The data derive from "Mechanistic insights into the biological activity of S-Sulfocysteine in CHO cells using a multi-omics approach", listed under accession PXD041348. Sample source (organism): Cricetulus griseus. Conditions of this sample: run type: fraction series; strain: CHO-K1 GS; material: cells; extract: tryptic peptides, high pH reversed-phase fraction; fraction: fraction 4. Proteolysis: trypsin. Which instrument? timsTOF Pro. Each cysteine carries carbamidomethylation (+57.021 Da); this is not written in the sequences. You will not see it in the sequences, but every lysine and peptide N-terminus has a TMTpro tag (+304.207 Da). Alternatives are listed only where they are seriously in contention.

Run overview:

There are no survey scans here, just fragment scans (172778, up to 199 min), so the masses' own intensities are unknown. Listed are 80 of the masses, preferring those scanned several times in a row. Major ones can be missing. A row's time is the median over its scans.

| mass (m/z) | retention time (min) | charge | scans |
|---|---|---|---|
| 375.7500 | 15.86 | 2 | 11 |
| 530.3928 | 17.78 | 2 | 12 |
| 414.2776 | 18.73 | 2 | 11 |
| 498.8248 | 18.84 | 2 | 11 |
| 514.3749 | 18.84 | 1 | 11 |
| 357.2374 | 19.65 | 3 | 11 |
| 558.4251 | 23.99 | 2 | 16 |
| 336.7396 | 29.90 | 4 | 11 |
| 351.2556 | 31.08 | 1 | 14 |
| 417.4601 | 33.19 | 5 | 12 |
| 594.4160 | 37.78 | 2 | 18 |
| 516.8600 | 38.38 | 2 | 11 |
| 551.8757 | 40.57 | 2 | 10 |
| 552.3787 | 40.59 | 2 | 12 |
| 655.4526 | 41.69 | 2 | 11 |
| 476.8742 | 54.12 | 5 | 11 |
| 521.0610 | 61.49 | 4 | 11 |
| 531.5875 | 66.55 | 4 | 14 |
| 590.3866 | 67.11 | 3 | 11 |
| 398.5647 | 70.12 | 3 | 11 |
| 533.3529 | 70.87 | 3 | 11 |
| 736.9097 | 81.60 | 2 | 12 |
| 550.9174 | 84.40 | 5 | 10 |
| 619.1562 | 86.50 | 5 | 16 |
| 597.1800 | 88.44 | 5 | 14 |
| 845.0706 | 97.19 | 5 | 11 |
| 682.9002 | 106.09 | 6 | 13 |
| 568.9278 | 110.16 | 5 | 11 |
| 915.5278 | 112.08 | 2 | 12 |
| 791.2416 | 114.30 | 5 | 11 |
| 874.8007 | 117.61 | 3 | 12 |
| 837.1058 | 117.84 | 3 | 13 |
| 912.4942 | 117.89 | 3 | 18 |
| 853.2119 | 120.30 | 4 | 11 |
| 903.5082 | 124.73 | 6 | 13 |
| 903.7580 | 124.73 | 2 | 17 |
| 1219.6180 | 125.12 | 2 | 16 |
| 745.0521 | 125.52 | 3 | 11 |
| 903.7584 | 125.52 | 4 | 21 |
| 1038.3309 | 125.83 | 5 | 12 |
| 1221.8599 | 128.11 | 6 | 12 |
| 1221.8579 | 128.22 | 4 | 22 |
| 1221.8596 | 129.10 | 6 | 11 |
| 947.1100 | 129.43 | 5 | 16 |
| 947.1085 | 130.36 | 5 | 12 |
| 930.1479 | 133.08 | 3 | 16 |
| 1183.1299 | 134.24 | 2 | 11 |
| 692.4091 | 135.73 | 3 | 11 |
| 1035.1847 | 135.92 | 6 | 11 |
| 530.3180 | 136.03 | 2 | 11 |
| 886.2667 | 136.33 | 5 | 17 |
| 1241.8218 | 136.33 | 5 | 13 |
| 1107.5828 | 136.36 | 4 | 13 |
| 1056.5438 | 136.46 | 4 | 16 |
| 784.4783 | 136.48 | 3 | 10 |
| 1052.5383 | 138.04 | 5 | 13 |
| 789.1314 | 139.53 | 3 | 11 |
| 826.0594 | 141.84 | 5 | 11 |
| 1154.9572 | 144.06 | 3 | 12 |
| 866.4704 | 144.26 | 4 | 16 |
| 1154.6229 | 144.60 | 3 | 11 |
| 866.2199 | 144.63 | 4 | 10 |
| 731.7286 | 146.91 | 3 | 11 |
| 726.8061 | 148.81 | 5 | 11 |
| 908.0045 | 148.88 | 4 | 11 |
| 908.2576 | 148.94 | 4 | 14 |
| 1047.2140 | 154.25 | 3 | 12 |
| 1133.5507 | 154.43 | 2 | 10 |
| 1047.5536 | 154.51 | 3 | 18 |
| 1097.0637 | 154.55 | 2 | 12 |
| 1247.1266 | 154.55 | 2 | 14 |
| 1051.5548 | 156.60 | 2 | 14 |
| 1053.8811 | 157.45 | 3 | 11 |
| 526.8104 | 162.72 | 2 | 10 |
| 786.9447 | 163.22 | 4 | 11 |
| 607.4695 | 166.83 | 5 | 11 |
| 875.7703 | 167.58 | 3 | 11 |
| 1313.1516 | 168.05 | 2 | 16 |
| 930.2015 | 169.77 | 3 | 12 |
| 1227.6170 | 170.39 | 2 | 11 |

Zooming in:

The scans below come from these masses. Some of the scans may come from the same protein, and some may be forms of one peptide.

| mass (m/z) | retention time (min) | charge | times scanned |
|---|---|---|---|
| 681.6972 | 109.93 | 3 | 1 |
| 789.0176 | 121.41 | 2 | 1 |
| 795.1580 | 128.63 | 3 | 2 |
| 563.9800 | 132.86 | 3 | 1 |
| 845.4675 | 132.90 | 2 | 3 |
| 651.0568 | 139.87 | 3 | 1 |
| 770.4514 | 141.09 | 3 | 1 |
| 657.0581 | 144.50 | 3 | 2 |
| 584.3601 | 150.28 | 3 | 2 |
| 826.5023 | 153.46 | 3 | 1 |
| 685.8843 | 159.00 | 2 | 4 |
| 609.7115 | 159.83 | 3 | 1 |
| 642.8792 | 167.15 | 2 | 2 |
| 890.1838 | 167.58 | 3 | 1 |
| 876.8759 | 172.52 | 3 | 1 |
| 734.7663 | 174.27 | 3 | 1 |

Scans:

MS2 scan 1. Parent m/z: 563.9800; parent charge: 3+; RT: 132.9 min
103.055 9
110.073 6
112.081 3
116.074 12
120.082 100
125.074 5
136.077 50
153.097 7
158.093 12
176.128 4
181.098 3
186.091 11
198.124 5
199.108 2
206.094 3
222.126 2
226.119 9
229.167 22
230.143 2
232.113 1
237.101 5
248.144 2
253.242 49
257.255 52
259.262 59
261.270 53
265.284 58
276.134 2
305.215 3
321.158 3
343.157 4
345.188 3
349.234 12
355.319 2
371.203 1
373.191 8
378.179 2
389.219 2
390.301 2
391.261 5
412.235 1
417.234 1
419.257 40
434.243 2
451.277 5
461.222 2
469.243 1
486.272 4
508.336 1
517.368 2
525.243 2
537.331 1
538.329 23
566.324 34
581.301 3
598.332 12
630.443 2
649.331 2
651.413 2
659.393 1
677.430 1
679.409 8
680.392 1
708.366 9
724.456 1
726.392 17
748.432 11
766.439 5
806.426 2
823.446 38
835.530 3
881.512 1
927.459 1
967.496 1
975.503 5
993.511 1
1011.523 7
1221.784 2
Ions assigned: 598.332 y4 | 726.392 y5 +Q | 823.446 y6 +P | 1011.523 y8 +ST | 419.257 b1 +N | 566.324 b2 +F | 679.409 b3 +L | 766.439 b4 +S | 158.093 y1-NH3 | 321.158 y2-NH3 | 434.243 y3-NH3 | 581.301 y4-NH3 | 993.511 y8-H2O | 748.432 b4-H2O | 391.261 a1 | 538.329 a2 | 651.413 a3 | 181.098 internal TP-H2O | 198.124 internal PQ-CO | 199.108 internal TP | 226.119 internal PQ | 276.134 internal QF | 389.219 internal QFL | 486.272 internal PQFL | 649.331 internal PQFLY | 120.082 immonium F | 136.077 immonium Y | 305.215 tag ion
ID: NFLSTPQFLYR
Confidence: 0.99
From: Derlin (LOC103161457, A0A8C2QG81)

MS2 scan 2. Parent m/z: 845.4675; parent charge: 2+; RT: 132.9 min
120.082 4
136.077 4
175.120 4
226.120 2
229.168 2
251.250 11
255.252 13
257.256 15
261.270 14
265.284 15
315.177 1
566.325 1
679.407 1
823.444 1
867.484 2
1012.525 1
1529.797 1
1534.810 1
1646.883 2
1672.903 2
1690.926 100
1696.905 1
Same neutral mass as scan 1, at another charge and at about the same time. Recurring here: that scan's b2, b3 and y6.
Ions assigned: 175.120 y1 +R | 823.444 y6 | 566.325 b2 +NF | 679.407 b3 +L | 867.484 b5 +ST | 120.082 immonium F | 136.077 immonium Y
ID: NFLSTPQFLYR
Confidence: 0.90
From: Derlin (LOC103161457, A0A8C2QG81)

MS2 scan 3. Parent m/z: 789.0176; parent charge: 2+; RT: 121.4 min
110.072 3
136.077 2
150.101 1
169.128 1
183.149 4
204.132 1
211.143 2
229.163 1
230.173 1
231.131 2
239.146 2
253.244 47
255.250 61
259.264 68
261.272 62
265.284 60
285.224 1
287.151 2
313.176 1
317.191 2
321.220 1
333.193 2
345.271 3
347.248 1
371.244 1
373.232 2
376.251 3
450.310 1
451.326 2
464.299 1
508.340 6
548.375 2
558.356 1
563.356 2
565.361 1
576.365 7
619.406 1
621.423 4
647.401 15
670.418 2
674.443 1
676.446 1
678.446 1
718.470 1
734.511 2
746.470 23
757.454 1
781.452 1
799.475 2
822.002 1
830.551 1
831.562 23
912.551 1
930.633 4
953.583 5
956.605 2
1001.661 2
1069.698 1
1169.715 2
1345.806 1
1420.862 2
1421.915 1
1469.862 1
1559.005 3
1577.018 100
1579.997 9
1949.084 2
Ions assigned: 451.326 y1 +K | 508.340 y2 +G | 621.423 y3 +I | 734.511 y4 +L | 831.562 y5 +P | 930.633 y6 +V | 1001.661 y7 +A | 376.251 b1 +A | 576.365 b3 +TV | 647.401 b4 +A | 746.470 b5 +V | 956.605 b7 +PL | 1069.698 b8 +I | 558.356 b3-H2O | 548.375 a3 | 619.406 a4 | 1577.018 precursor
ID: ATVAVPLIGK
Confidence: 0.99
From: Derlin (LOC103161457, A0A8C2QG81)

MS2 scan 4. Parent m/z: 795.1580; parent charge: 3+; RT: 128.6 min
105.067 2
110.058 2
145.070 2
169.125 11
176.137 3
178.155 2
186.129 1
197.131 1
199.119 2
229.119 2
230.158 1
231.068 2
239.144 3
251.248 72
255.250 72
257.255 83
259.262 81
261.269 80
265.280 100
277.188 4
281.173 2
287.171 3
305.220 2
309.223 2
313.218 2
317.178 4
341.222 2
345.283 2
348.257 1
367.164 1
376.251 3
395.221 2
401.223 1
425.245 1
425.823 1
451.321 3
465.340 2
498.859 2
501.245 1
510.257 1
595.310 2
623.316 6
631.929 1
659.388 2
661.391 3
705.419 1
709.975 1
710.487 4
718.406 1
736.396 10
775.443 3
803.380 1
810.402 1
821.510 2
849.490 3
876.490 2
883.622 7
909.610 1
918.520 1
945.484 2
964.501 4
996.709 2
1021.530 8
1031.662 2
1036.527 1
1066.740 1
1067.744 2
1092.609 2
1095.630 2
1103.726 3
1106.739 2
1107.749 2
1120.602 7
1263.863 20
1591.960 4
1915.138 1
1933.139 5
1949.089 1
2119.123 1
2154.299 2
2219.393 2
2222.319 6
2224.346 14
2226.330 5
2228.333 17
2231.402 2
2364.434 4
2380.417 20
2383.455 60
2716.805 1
Ions assigned: 451.321 y1 +K | 883.622 y2 +K | 996.709 y3 +L | 498.859 y3++ | 1067.744 y4 +A | 1263.863 y6 +PV | 710.487 y8++ +GV | 376.251 b1 +A | 623.316 b3 +SC | 736.396 b4 +L | 849.490 b5 +L | 964.501 b6 +D | 1021.530 b7 +G | 1120.602 b8 +V | 1933.139 b13 | 1915.138 b13-H2O | 348.257 a1 | 1092.609 a8 | 2383.455 precursor
ID: ASCLLDGVPVALKK
Confidence: 0.90
From: NEK6-subfamily protein kinase (Nek7, A0A9J7G443)

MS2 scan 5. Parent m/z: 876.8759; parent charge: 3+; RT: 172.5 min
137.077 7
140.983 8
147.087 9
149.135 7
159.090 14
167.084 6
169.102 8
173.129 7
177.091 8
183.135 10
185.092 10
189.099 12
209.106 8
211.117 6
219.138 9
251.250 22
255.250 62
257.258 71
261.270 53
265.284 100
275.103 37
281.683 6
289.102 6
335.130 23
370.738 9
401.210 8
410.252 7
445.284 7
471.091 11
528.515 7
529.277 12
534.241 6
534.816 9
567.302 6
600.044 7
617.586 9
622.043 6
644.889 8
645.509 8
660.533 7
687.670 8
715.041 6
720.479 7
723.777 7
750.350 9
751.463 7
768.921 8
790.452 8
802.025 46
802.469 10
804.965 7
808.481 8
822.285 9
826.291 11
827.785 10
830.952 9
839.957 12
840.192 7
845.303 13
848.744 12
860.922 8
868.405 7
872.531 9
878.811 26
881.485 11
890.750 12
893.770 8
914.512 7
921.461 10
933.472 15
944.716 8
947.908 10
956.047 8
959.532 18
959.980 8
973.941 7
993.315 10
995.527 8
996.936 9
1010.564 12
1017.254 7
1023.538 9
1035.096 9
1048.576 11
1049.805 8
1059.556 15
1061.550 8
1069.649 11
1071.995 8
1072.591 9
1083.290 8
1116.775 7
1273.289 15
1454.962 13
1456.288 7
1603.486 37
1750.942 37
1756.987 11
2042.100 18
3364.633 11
Ions assigned: none
ID: unknown

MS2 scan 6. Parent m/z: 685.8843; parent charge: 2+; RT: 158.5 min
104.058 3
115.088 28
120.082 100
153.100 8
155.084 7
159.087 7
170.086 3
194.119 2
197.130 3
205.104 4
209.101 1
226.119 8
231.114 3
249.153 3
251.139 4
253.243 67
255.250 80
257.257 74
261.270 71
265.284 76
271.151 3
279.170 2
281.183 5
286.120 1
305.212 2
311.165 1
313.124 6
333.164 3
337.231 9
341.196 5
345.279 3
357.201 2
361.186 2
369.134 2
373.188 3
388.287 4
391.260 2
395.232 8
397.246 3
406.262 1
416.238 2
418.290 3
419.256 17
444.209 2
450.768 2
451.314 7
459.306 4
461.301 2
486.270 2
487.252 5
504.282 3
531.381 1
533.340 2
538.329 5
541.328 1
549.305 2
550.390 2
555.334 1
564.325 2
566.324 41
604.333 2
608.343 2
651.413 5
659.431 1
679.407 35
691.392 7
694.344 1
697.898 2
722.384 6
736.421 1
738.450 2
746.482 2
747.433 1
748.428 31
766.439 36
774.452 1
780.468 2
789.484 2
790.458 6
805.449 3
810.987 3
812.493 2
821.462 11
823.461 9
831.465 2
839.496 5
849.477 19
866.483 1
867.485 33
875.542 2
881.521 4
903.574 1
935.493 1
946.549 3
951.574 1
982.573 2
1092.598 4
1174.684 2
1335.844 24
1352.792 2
Against scan 1, the neutral mass is about 319.16 Da lighter. The peaks in common include that scan's b1, b2, b3 and b4. Shifted by that mass: scan 1's y4 to 279.170 (y2 here), y6 to 504.282 (y4 here).
Ions assigned: 279.170 y2 +FL | 504.282 y4 +PQ | 805.449 y7 +LST | 419.256 b1 +N | 566.324 b2 +F | 679.407 b3 +L | 766.439 b4 +S | 867.485 b5 +T | 1092.598 b7 +PQ | 486.270 y4-H2O | 487.252 y4-NH3 | 935.493 y8-NH3 | 748.428 b4-H2O | 849.477 b5-H2O | 391.260 a1 | 538.329 a2 | 651.413 a3 | 738.450 a4 | 839.496 a5 | 373.188 internal PQF | 120.082 immonium F | 305.212 tag ion
ID: NFLSTPQFL
Confidence: 0.98
From: Derlin (LOC103161457, A0A8C2QG81)

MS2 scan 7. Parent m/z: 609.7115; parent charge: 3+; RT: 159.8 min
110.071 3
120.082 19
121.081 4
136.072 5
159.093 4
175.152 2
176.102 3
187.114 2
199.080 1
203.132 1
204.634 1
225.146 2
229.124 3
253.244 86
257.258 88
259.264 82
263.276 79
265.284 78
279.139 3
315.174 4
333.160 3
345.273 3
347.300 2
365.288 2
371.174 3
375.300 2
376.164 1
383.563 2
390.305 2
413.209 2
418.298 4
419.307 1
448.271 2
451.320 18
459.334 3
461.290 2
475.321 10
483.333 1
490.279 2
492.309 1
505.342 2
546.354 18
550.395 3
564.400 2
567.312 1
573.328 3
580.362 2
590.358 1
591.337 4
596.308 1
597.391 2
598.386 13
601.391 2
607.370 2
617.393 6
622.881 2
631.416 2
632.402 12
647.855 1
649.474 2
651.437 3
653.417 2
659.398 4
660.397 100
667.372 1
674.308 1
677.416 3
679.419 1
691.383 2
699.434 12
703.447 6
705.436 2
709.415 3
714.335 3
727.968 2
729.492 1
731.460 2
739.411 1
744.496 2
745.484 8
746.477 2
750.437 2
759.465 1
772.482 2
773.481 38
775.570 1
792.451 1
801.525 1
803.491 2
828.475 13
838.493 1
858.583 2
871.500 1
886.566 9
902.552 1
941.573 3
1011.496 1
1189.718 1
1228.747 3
Ions assigned: 451.320 y1 +K | 598.386 y2 +F | 699.434 y3 +T | 828.475 y4 +E | 418.298 b1 +L | 475.321 b2 +G | 546.354 b3 +A | 660.397 b4 +N | 773.481 b5 +I | 886.566 b6 +L | 390.305 a1 | 632.402 a4 | 745.484 a5 | 120.082 immonium F
ID: LGANILLETFK
Confidence: 0.99
From: Fanconi anemia group I protein isoform X1 (Fanci, A0A8C2MN62)

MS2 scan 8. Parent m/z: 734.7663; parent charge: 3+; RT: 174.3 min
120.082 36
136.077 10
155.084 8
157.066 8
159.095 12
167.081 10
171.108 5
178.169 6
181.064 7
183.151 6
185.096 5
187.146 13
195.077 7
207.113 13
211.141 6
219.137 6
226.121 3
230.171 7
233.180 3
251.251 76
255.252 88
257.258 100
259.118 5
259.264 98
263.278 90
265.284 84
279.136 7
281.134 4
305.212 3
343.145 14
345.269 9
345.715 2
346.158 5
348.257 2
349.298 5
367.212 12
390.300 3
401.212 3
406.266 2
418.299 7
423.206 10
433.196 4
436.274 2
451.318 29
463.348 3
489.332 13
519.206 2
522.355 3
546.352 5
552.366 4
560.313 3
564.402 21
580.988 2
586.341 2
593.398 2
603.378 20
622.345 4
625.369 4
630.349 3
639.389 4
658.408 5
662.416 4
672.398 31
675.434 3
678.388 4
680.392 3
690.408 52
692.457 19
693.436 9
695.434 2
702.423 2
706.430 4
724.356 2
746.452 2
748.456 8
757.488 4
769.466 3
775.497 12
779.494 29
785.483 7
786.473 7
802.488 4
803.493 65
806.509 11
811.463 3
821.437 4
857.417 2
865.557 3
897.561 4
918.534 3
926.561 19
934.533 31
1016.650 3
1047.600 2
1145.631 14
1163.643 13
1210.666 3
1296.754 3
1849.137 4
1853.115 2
Ions assigned: 451.318 y1 +K | 564.402 y2 +L | 692.457 y3 +Q | 779.494 y4 +S | 926.561 y5 +F | 418.299 b1 +L | 489.332 b2 +A | 603.378 b3 +N | 690.408 b4 +S | 803.493 b5 +I | 934.533 b6 +M | 1163.643 b8 +QT | 675.434 y3-NH3 | 672.398 b4-H2O | 785.483 b5-H2O | 786.473 b5-NH3 | 1145.631 b8-H2O | 390.300 a1 | 662.416 a4 | 775.497 a5 | 120.082 immonium F | 305.212 tag ion
ID: LANSIMQTLFSQLK
Confidence: 0.99
From: Fanconi anemia group I protein isoform X1 (Fanci, A0A8C2MN62)

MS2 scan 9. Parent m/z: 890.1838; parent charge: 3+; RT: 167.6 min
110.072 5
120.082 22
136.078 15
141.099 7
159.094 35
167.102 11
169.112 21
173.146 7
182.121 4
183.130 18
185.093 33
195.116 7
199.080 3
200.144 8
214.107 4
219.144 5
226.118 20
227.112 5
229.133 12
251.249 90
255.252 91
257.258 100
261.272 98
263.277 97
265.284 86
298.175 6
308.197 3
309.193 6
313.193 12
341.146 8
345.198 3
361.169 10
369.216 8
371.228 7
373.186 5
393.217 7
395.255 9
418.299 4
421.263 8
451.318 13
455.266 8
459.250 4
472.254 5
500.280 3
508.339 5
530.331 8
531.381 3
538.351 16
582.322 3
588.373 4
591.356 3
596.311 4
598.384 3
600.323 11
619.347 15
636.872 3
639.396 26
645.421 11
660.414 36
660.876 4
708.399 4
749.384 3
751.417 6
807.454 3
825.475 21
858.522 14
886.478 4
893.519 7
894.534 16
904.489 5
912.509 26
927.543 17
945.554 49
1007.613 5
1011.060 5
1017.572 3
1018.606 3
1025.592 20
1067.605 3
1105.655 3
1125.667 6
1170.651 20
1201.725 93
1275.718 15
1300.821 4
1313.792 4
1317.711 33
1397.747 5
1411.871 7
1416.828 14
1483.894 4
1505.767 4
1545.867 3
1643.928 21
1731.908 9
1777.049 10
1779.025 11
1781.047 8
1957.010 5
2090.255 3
Ions assigned: 451.318 y1 +K | 538.351 y2 +S | 639.396 y3 +T | 825.475 y4 +W | 912.509 y5 +S | 1025.592 y6 +L | 418.299 b1 +L | 531.381 b2 +I | 858.522 b5 +EPT | 945.554 b6 +S | 1643.928 b12 | 927.543 b6-H2O | 373.186 internal PQF | 472.254 internal PQFV | 120.082 immonium F | 159.094 immonium W
ID: LIEPTSPQFVQVLSWTSK
Confidence: 0.99
From: Fanconi anemia group I protein isoform X1 (Fanci, A0A8C2MN62)

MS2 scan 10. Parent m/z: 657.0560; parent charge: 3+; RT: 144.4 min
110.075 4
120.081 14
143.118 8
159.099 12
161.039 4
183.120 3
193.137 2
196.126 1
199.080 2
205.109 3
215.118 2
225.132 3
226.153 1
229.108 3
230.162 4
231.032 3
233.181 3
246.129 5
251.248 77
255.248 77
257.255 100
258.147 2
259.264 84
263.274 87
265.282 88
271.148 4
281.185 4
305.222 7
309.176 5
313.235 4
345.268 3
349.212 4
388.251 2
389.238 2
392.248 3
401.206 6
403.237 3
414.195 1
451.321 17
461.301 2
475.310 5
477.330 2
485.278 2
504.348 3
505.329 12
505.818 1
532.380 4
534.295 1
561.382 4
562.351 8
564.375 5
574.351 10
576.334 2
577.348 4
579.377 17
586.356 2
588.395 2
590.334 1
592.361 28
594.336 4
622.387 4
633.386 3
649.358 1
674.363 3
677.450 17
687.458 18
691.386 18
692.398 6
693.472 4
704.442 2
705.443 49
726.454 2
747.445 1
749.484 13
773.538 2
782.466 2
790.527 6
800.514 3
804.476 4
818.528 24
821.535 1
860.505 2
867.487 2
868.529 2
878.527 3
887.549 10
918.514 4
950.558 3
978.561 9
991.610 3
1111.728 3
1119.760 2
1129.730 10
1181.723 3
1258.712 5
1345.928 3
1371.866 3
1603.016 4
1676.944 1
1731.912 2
Ions assigned: 451.321 y1 +K | 579.377 y2 +Q | 749.484 y4 +GL | 878.527 y5 +E | 991.610 y6 +L | 392.248 b1 +S | 505.329 b2 +I | 592.361 b3 +S | 705.443 b4 +L | 818.528 b5 +L | 978.561 b6 +C | 562.351 y2-NH3 | 860.505 y5-H2O | 574.351 b3-H2O | 800.514 b5-H2O | 477.330 a2 | 564.375 a3 | 677.450 a4
ID: SISLLCLEGLQK
Confidence: 0.99
From: Fanconi anemia group I protein isoform X1 (Fanci, A0A8C2MN62)

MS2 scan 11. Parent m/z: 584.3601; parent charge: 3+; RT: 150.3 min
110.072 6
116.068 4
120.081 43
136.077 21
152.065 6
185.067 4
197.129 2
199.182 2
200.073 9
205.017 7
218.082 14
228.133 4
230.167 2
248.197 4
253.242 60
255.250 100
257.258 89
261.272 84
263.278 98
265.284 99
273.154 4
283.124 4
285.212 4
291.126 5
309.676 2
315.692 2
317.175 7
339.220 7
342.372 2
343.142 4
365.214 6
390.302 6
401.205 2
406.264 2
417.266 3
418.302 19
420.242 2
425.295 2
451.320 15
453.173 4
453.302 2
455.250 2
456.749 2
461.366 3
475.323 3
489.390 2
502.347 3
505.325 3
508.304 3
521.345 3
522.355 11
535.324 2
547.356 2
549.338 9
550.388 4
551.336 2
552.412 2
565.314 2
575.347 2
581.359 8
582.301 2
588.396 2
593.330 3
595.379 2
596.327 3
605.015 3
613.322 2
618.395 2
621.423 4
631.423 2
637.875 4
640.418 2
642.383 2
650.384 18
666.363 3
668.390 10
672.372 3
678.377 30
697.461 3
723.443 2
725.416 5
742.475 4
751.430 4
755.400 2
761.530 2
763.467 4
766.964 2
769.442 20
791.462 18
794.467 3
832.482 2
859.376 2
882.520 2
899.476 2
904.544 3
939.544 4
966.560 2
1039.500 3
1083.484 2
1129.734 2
Ions assigned: 451.320 y1 +K | 550.388 y2 +V | 697.461 y3 +F | 418.302 b1 +I | 581.359 b2 +Y | 668.390 b3 +S | 769.442 b4 +T | 882.520 b5 +L | 650.384 b3-H2O | 751.430 b4-H2O | 390.302 a1 | 120.081 immonium F | 136.077 immonium Y
ID: IYSTLTAFVK
Confidence: 0.99
From: Fanconi anemia group I protein isoform X1 (Fanci, A0A8C2MN62)

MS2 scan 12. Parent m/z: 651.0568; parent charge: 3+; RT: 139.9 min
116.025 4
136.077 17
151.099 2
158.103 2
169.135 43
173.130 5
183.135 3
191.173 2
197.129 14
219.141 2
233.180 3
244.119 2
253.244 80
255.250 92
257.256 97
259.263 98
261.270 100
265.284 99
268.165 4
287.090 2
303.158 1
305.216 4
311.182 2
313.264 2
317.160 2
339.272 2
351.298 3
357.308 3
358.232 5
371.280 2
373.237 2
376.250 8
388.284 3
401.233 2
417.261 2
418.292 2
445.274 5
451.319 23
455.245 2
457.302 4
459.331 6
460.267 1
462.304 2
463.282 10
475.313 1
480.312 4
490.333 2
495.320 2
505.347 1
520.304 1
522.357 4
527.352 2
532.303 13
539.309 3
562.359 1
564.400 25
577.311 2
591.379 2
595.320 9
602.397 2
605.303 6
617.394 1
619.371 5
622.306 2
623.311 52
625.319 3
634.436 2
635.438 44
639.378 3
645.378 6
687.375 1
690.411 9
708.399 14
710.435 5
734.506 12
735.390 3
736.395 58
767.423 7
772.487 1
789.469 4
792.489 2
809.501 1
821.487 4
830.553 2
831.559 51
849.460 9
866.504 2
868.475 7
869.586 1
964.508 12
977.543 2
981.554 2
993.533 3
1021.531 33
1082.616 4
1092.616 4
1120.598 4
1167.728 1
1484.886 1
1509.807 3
Against scan 4, this peptide measures about 432.30 Da lighter. The peaks in common include that scan's b1, b3, b4, b6, b7, b8 and y1. Moved by the same mass: scan 4's y3 to 564.400 (y2 here), y4 to 635.438 (y3 here), y6 to 831.559 (y5 here).
Ions assigned: 451.319 y1 +K | 564.400 y2 +L | 635.438 y3 +A | 734.506 y4 +V | 831.559 y5 +P | 376.250 b1 +A | 463.282 b2 +S | 623.311 b3 +C | 736.395 b4 +L | 964.508 b6 +LD | 1021.531 b7 +G | 1120.598 b8 +V | 457.302 y6-NH3++ | 445.274 b2-H2O | 605.303 b3-H2O | 595.320 a3 | 708.399 a4 | 993.533 a7 | 645.378 precursor-NH3+++ | 268.165 internal PVA | 305.216 tag ion
ID: ASCLLDGVPVALK
Confidence: 0.99
From: NEK6-subfamily protein kinase (Nek7, A0A9J7G443)

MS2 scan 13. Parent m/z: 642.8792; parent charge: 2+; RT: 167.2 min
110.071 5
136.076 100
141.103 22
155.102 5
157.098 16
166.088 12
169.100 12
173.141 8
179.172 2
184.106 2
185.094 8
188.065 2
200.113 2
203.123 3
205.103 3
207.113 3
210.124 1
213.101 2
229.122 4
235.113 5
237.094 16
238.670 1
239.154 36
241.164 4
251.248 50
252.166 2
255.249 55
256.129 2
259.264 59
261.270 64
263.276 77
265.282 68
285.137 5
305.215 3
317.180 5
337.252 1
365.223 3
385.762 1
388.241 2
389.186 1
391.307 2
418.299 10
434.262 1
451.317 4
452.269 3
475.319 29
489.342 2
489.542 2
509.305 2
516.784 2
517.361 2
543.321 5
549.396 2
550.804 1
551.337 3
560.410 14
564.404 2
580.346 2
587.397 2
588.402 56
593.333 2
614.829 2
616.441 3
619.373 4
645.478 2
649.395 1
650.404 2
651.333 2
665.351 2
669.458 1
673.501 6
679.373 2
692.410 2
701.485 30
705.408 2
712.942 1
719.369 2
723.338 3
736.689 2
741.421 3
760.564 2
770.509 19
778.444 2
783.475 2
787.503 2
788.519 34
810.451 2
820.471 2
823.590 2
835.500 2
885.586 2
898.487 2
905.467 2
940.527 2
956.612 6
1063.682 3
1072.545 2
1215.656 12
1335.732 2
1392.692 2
Ions assigned: 166.088 y1 +F | 810.451 y7 | 418.299 b1 +L | 475.319 b2 +G | 588.402 b3 +I | 701.485 b4 +I | 788.519 b5 +S | 885.586 b6 +P | 956.612 b7 +A | 770.509 b5-H2O | 560.410 a3 | 256.129 internal SPA | 136.076 immonium Y | 305.215 tag ion
ID: LGIISPAYF
Confidence: 0.99
From: Derlin (LOC103161457, A0A8C2QG81)

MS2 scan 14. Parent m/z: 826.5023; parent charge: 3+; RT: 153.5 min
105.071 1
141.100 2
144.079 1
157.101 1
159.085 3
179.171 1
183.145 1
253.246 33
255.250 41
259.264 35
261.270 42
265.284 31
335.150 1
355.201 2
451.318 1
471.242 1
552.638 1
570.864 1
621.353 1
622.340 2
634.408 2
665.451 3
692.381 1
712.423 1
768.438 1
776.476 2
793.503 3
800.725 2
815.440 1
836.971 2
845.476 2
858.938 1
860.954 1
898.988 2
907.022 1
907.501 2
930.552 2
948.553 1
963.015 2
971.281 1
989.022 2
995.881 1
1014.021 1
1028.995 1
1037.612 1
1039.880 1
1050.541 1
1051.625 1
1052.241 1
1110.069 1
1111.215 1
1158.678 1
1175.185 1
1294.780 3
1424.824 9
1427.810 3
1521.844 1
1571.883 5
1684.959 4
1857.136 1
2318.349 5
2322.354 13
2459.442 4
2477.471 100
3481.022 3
Ions assigned: 451.318 y1 +K | 665.451 y3 +TL | 793.503 y4 +Q | 712.423 y9++ | 622.340 b3 +TTD | 1424.824 b7 | 1571.883 b8 +F | 1684.959 b9 +L | 907.022 b10++ +Q | 776.476 y4-NH3 | 1037.612 b4-NH3 | 948.553 b11-H2O++ | 2477.471 precursor
ID: TTDKLQEFLQTLK
Confidence: 0.90
From: Fanconi anemia group I protein isoform X1 (Fanci, A0A8C2MN62)

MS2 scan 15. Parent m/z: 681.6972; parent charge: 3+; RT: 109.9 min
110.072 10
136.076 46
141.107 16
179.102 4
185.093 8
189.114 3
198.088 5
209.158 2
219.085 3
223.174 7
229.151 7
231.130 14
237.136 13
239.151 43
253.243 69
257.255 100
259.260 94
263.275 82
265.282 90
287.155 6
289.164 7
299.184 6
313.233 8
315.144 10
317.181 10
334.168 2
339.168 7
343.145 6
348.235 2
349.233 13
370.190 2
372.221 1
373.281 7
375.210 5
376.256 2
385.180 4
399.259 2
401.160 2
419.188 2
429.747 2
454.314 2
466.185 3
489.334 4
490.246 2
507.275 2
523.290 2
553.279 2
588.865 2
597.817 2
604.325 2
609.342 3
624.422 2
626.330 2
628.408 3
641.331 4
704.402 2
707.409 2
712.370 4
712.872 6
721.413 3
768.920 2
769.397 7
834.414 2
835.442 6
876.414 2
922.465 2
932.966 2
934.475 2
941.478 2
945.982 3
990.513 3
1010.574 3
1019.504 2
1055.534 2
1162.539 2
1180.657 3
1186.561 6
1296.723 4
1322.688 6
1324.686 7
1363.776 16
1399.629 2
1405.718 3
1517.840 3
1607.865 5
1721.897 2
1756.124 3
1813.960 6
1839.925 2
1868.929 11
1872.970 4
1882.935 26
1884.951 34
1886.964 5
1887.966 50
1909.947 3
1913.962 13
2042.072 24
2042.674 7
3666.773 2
Ions assigned: 507.275 y4 | 721.413 y6 +TL | 835.442 y7 +N | 1055.534 y9 +GY | 1186.561 y10 +M | 834.414 y14++ | 376.256 b1 +A | 489.334 b2 +L | 523.290 b7++ | 1322.688 b9 +YN | 712.370 b10++ +T | 768.920 b11++ +L | 1607.865 b12 +A | 1721.897 b13 +N | 1868.929 b14 +F | 490.246 y4-NH3 | 628.408 b3-NH3 | 1405.718 b10-H2O | 136.076 immonium Y | 712.872 b10++ iso1
ID: ALRPDMGYNTLANFR
Confidence: 0.90
From: NEK6-subfamily protein kinase (Nek7, A0A9J7G443)

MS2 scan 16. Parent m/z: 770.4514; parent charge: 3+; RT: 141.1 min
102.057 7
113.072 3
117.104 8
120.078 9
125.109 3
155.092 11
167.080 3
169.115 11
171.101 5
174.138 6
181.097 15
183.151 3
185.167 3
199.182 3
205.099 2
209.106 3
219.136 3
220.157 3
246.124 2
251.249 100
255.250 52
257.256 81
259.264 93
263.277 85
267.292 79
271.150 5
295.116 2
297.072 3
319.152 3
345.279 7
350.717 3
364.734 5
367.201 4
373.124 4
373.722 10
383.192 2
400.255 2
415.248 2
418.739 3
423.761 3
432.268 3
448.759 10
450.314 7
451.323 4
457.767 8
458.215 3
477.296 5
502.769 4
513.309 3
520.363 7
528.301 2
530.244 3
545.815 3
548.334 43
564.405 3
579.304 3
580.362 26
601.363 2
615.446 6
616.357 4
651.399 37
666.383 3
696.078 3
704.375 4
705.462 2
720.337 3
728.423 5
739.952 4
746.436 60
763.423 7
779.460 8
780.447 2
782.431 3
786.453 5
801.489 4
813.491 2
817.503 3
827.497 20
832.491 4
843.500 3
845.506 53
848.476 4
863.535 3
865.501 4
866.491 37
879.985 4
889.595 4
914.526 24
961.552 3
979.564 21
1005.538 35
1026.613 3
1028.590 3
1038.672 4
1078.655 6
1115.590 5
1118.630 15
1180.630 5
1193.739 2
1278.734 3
Ions assigned: 451.323 y1 +K | 580.362 y2 +E | 651.399 y3 +A | 779.460 y4 +Q | 866.491 y5 +S | 979.564 y6 +L | 1078.655 y7 +V | 477.296 b2 +TA | 548.334 b3 +A | 746.436 b5 +PT | 845.506 b6 +V | 1005.538 b7 +C | 1118.630 b8 +L | 848.476 y5-H2O | 961.552 y6-H2O | 728.423 b5-H2O | 827.497 b6-H2O
ID: TAAPTVCLLVLSQAEK
Confidence: 0.99
From: Fanconi anemia group I protein isoform X1 (Fanci, A0A8C2MN62)

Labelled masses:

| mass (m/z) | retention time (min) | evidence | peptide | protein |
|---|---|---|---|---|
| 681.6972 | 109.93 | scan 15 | ALRPDMGYNTLANFR | Nek7 |
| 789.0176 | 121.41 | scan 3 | ATVAVPLIGK | Derlin (A0A8C2QG81) |
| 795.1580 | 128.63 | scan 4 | ASCLLDGVPVALKK | Nek7 |
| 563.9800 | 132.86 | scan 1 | NFLSTPQFLYR | Derlin (A0A8C2QG81) |
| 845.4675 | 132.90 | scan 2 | NFLSTPQFLYR | Derlin (A0A8C2QG81) |
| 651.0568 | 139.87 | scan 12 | ASCLLDGVPVALK | Nek7 |
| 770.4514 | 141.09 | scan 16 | TAAPTVCLLVLSQAEK | Fanci |
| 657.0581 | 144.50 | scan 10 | SISLLCLEGLQK | Fanci |
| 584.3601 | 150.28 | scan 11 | IYSTLTAFVK | Fanci |
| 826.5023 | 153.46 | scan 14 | TTDKLQEFLQTLK | Fanci |
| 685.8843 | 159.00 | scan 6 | NFLSTPQFL | Derlin (A0A8C2QG81) |
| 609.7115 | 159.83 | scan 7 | LGANILLETFK | Fanci |
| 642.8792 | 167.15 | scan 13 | LGIISPAYF | Derlin (A0A8C2QG81) |
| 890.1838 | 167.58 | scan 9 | LIEPTSPQFVQVLSWTSK | Fanci |
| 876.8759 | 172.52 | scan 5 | unlabelled | - |
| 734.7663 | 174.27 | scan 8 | LANSIMQTLFSQLK | Fanci |

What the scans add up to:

- Scans 1, 2, 3, 6 and 13: 4 peptides of Derlin (LOC103161457, A0A8C2QG81). These scans cover residues 21-39 and 200-210 of its 252 residues.
- Scans 4, 12 and 15: 3 peptides of NEK6-subfamily protein kinase (Nek7, A0A9J7G443). These scans cover residues 21-35 and 51-64 of its 320 residues.
- Scans 7, 8, 9, 10, 11, 14 and 16: 7 peptides of Fanconi anemia group I protein isoform X1 (Fanci, A0A8C2MN62). These scans cover residues 13-25, 421-431, 618-631, 901-912, 992-1009, 1076-1091 and 1170-1179 of its 1330 residues.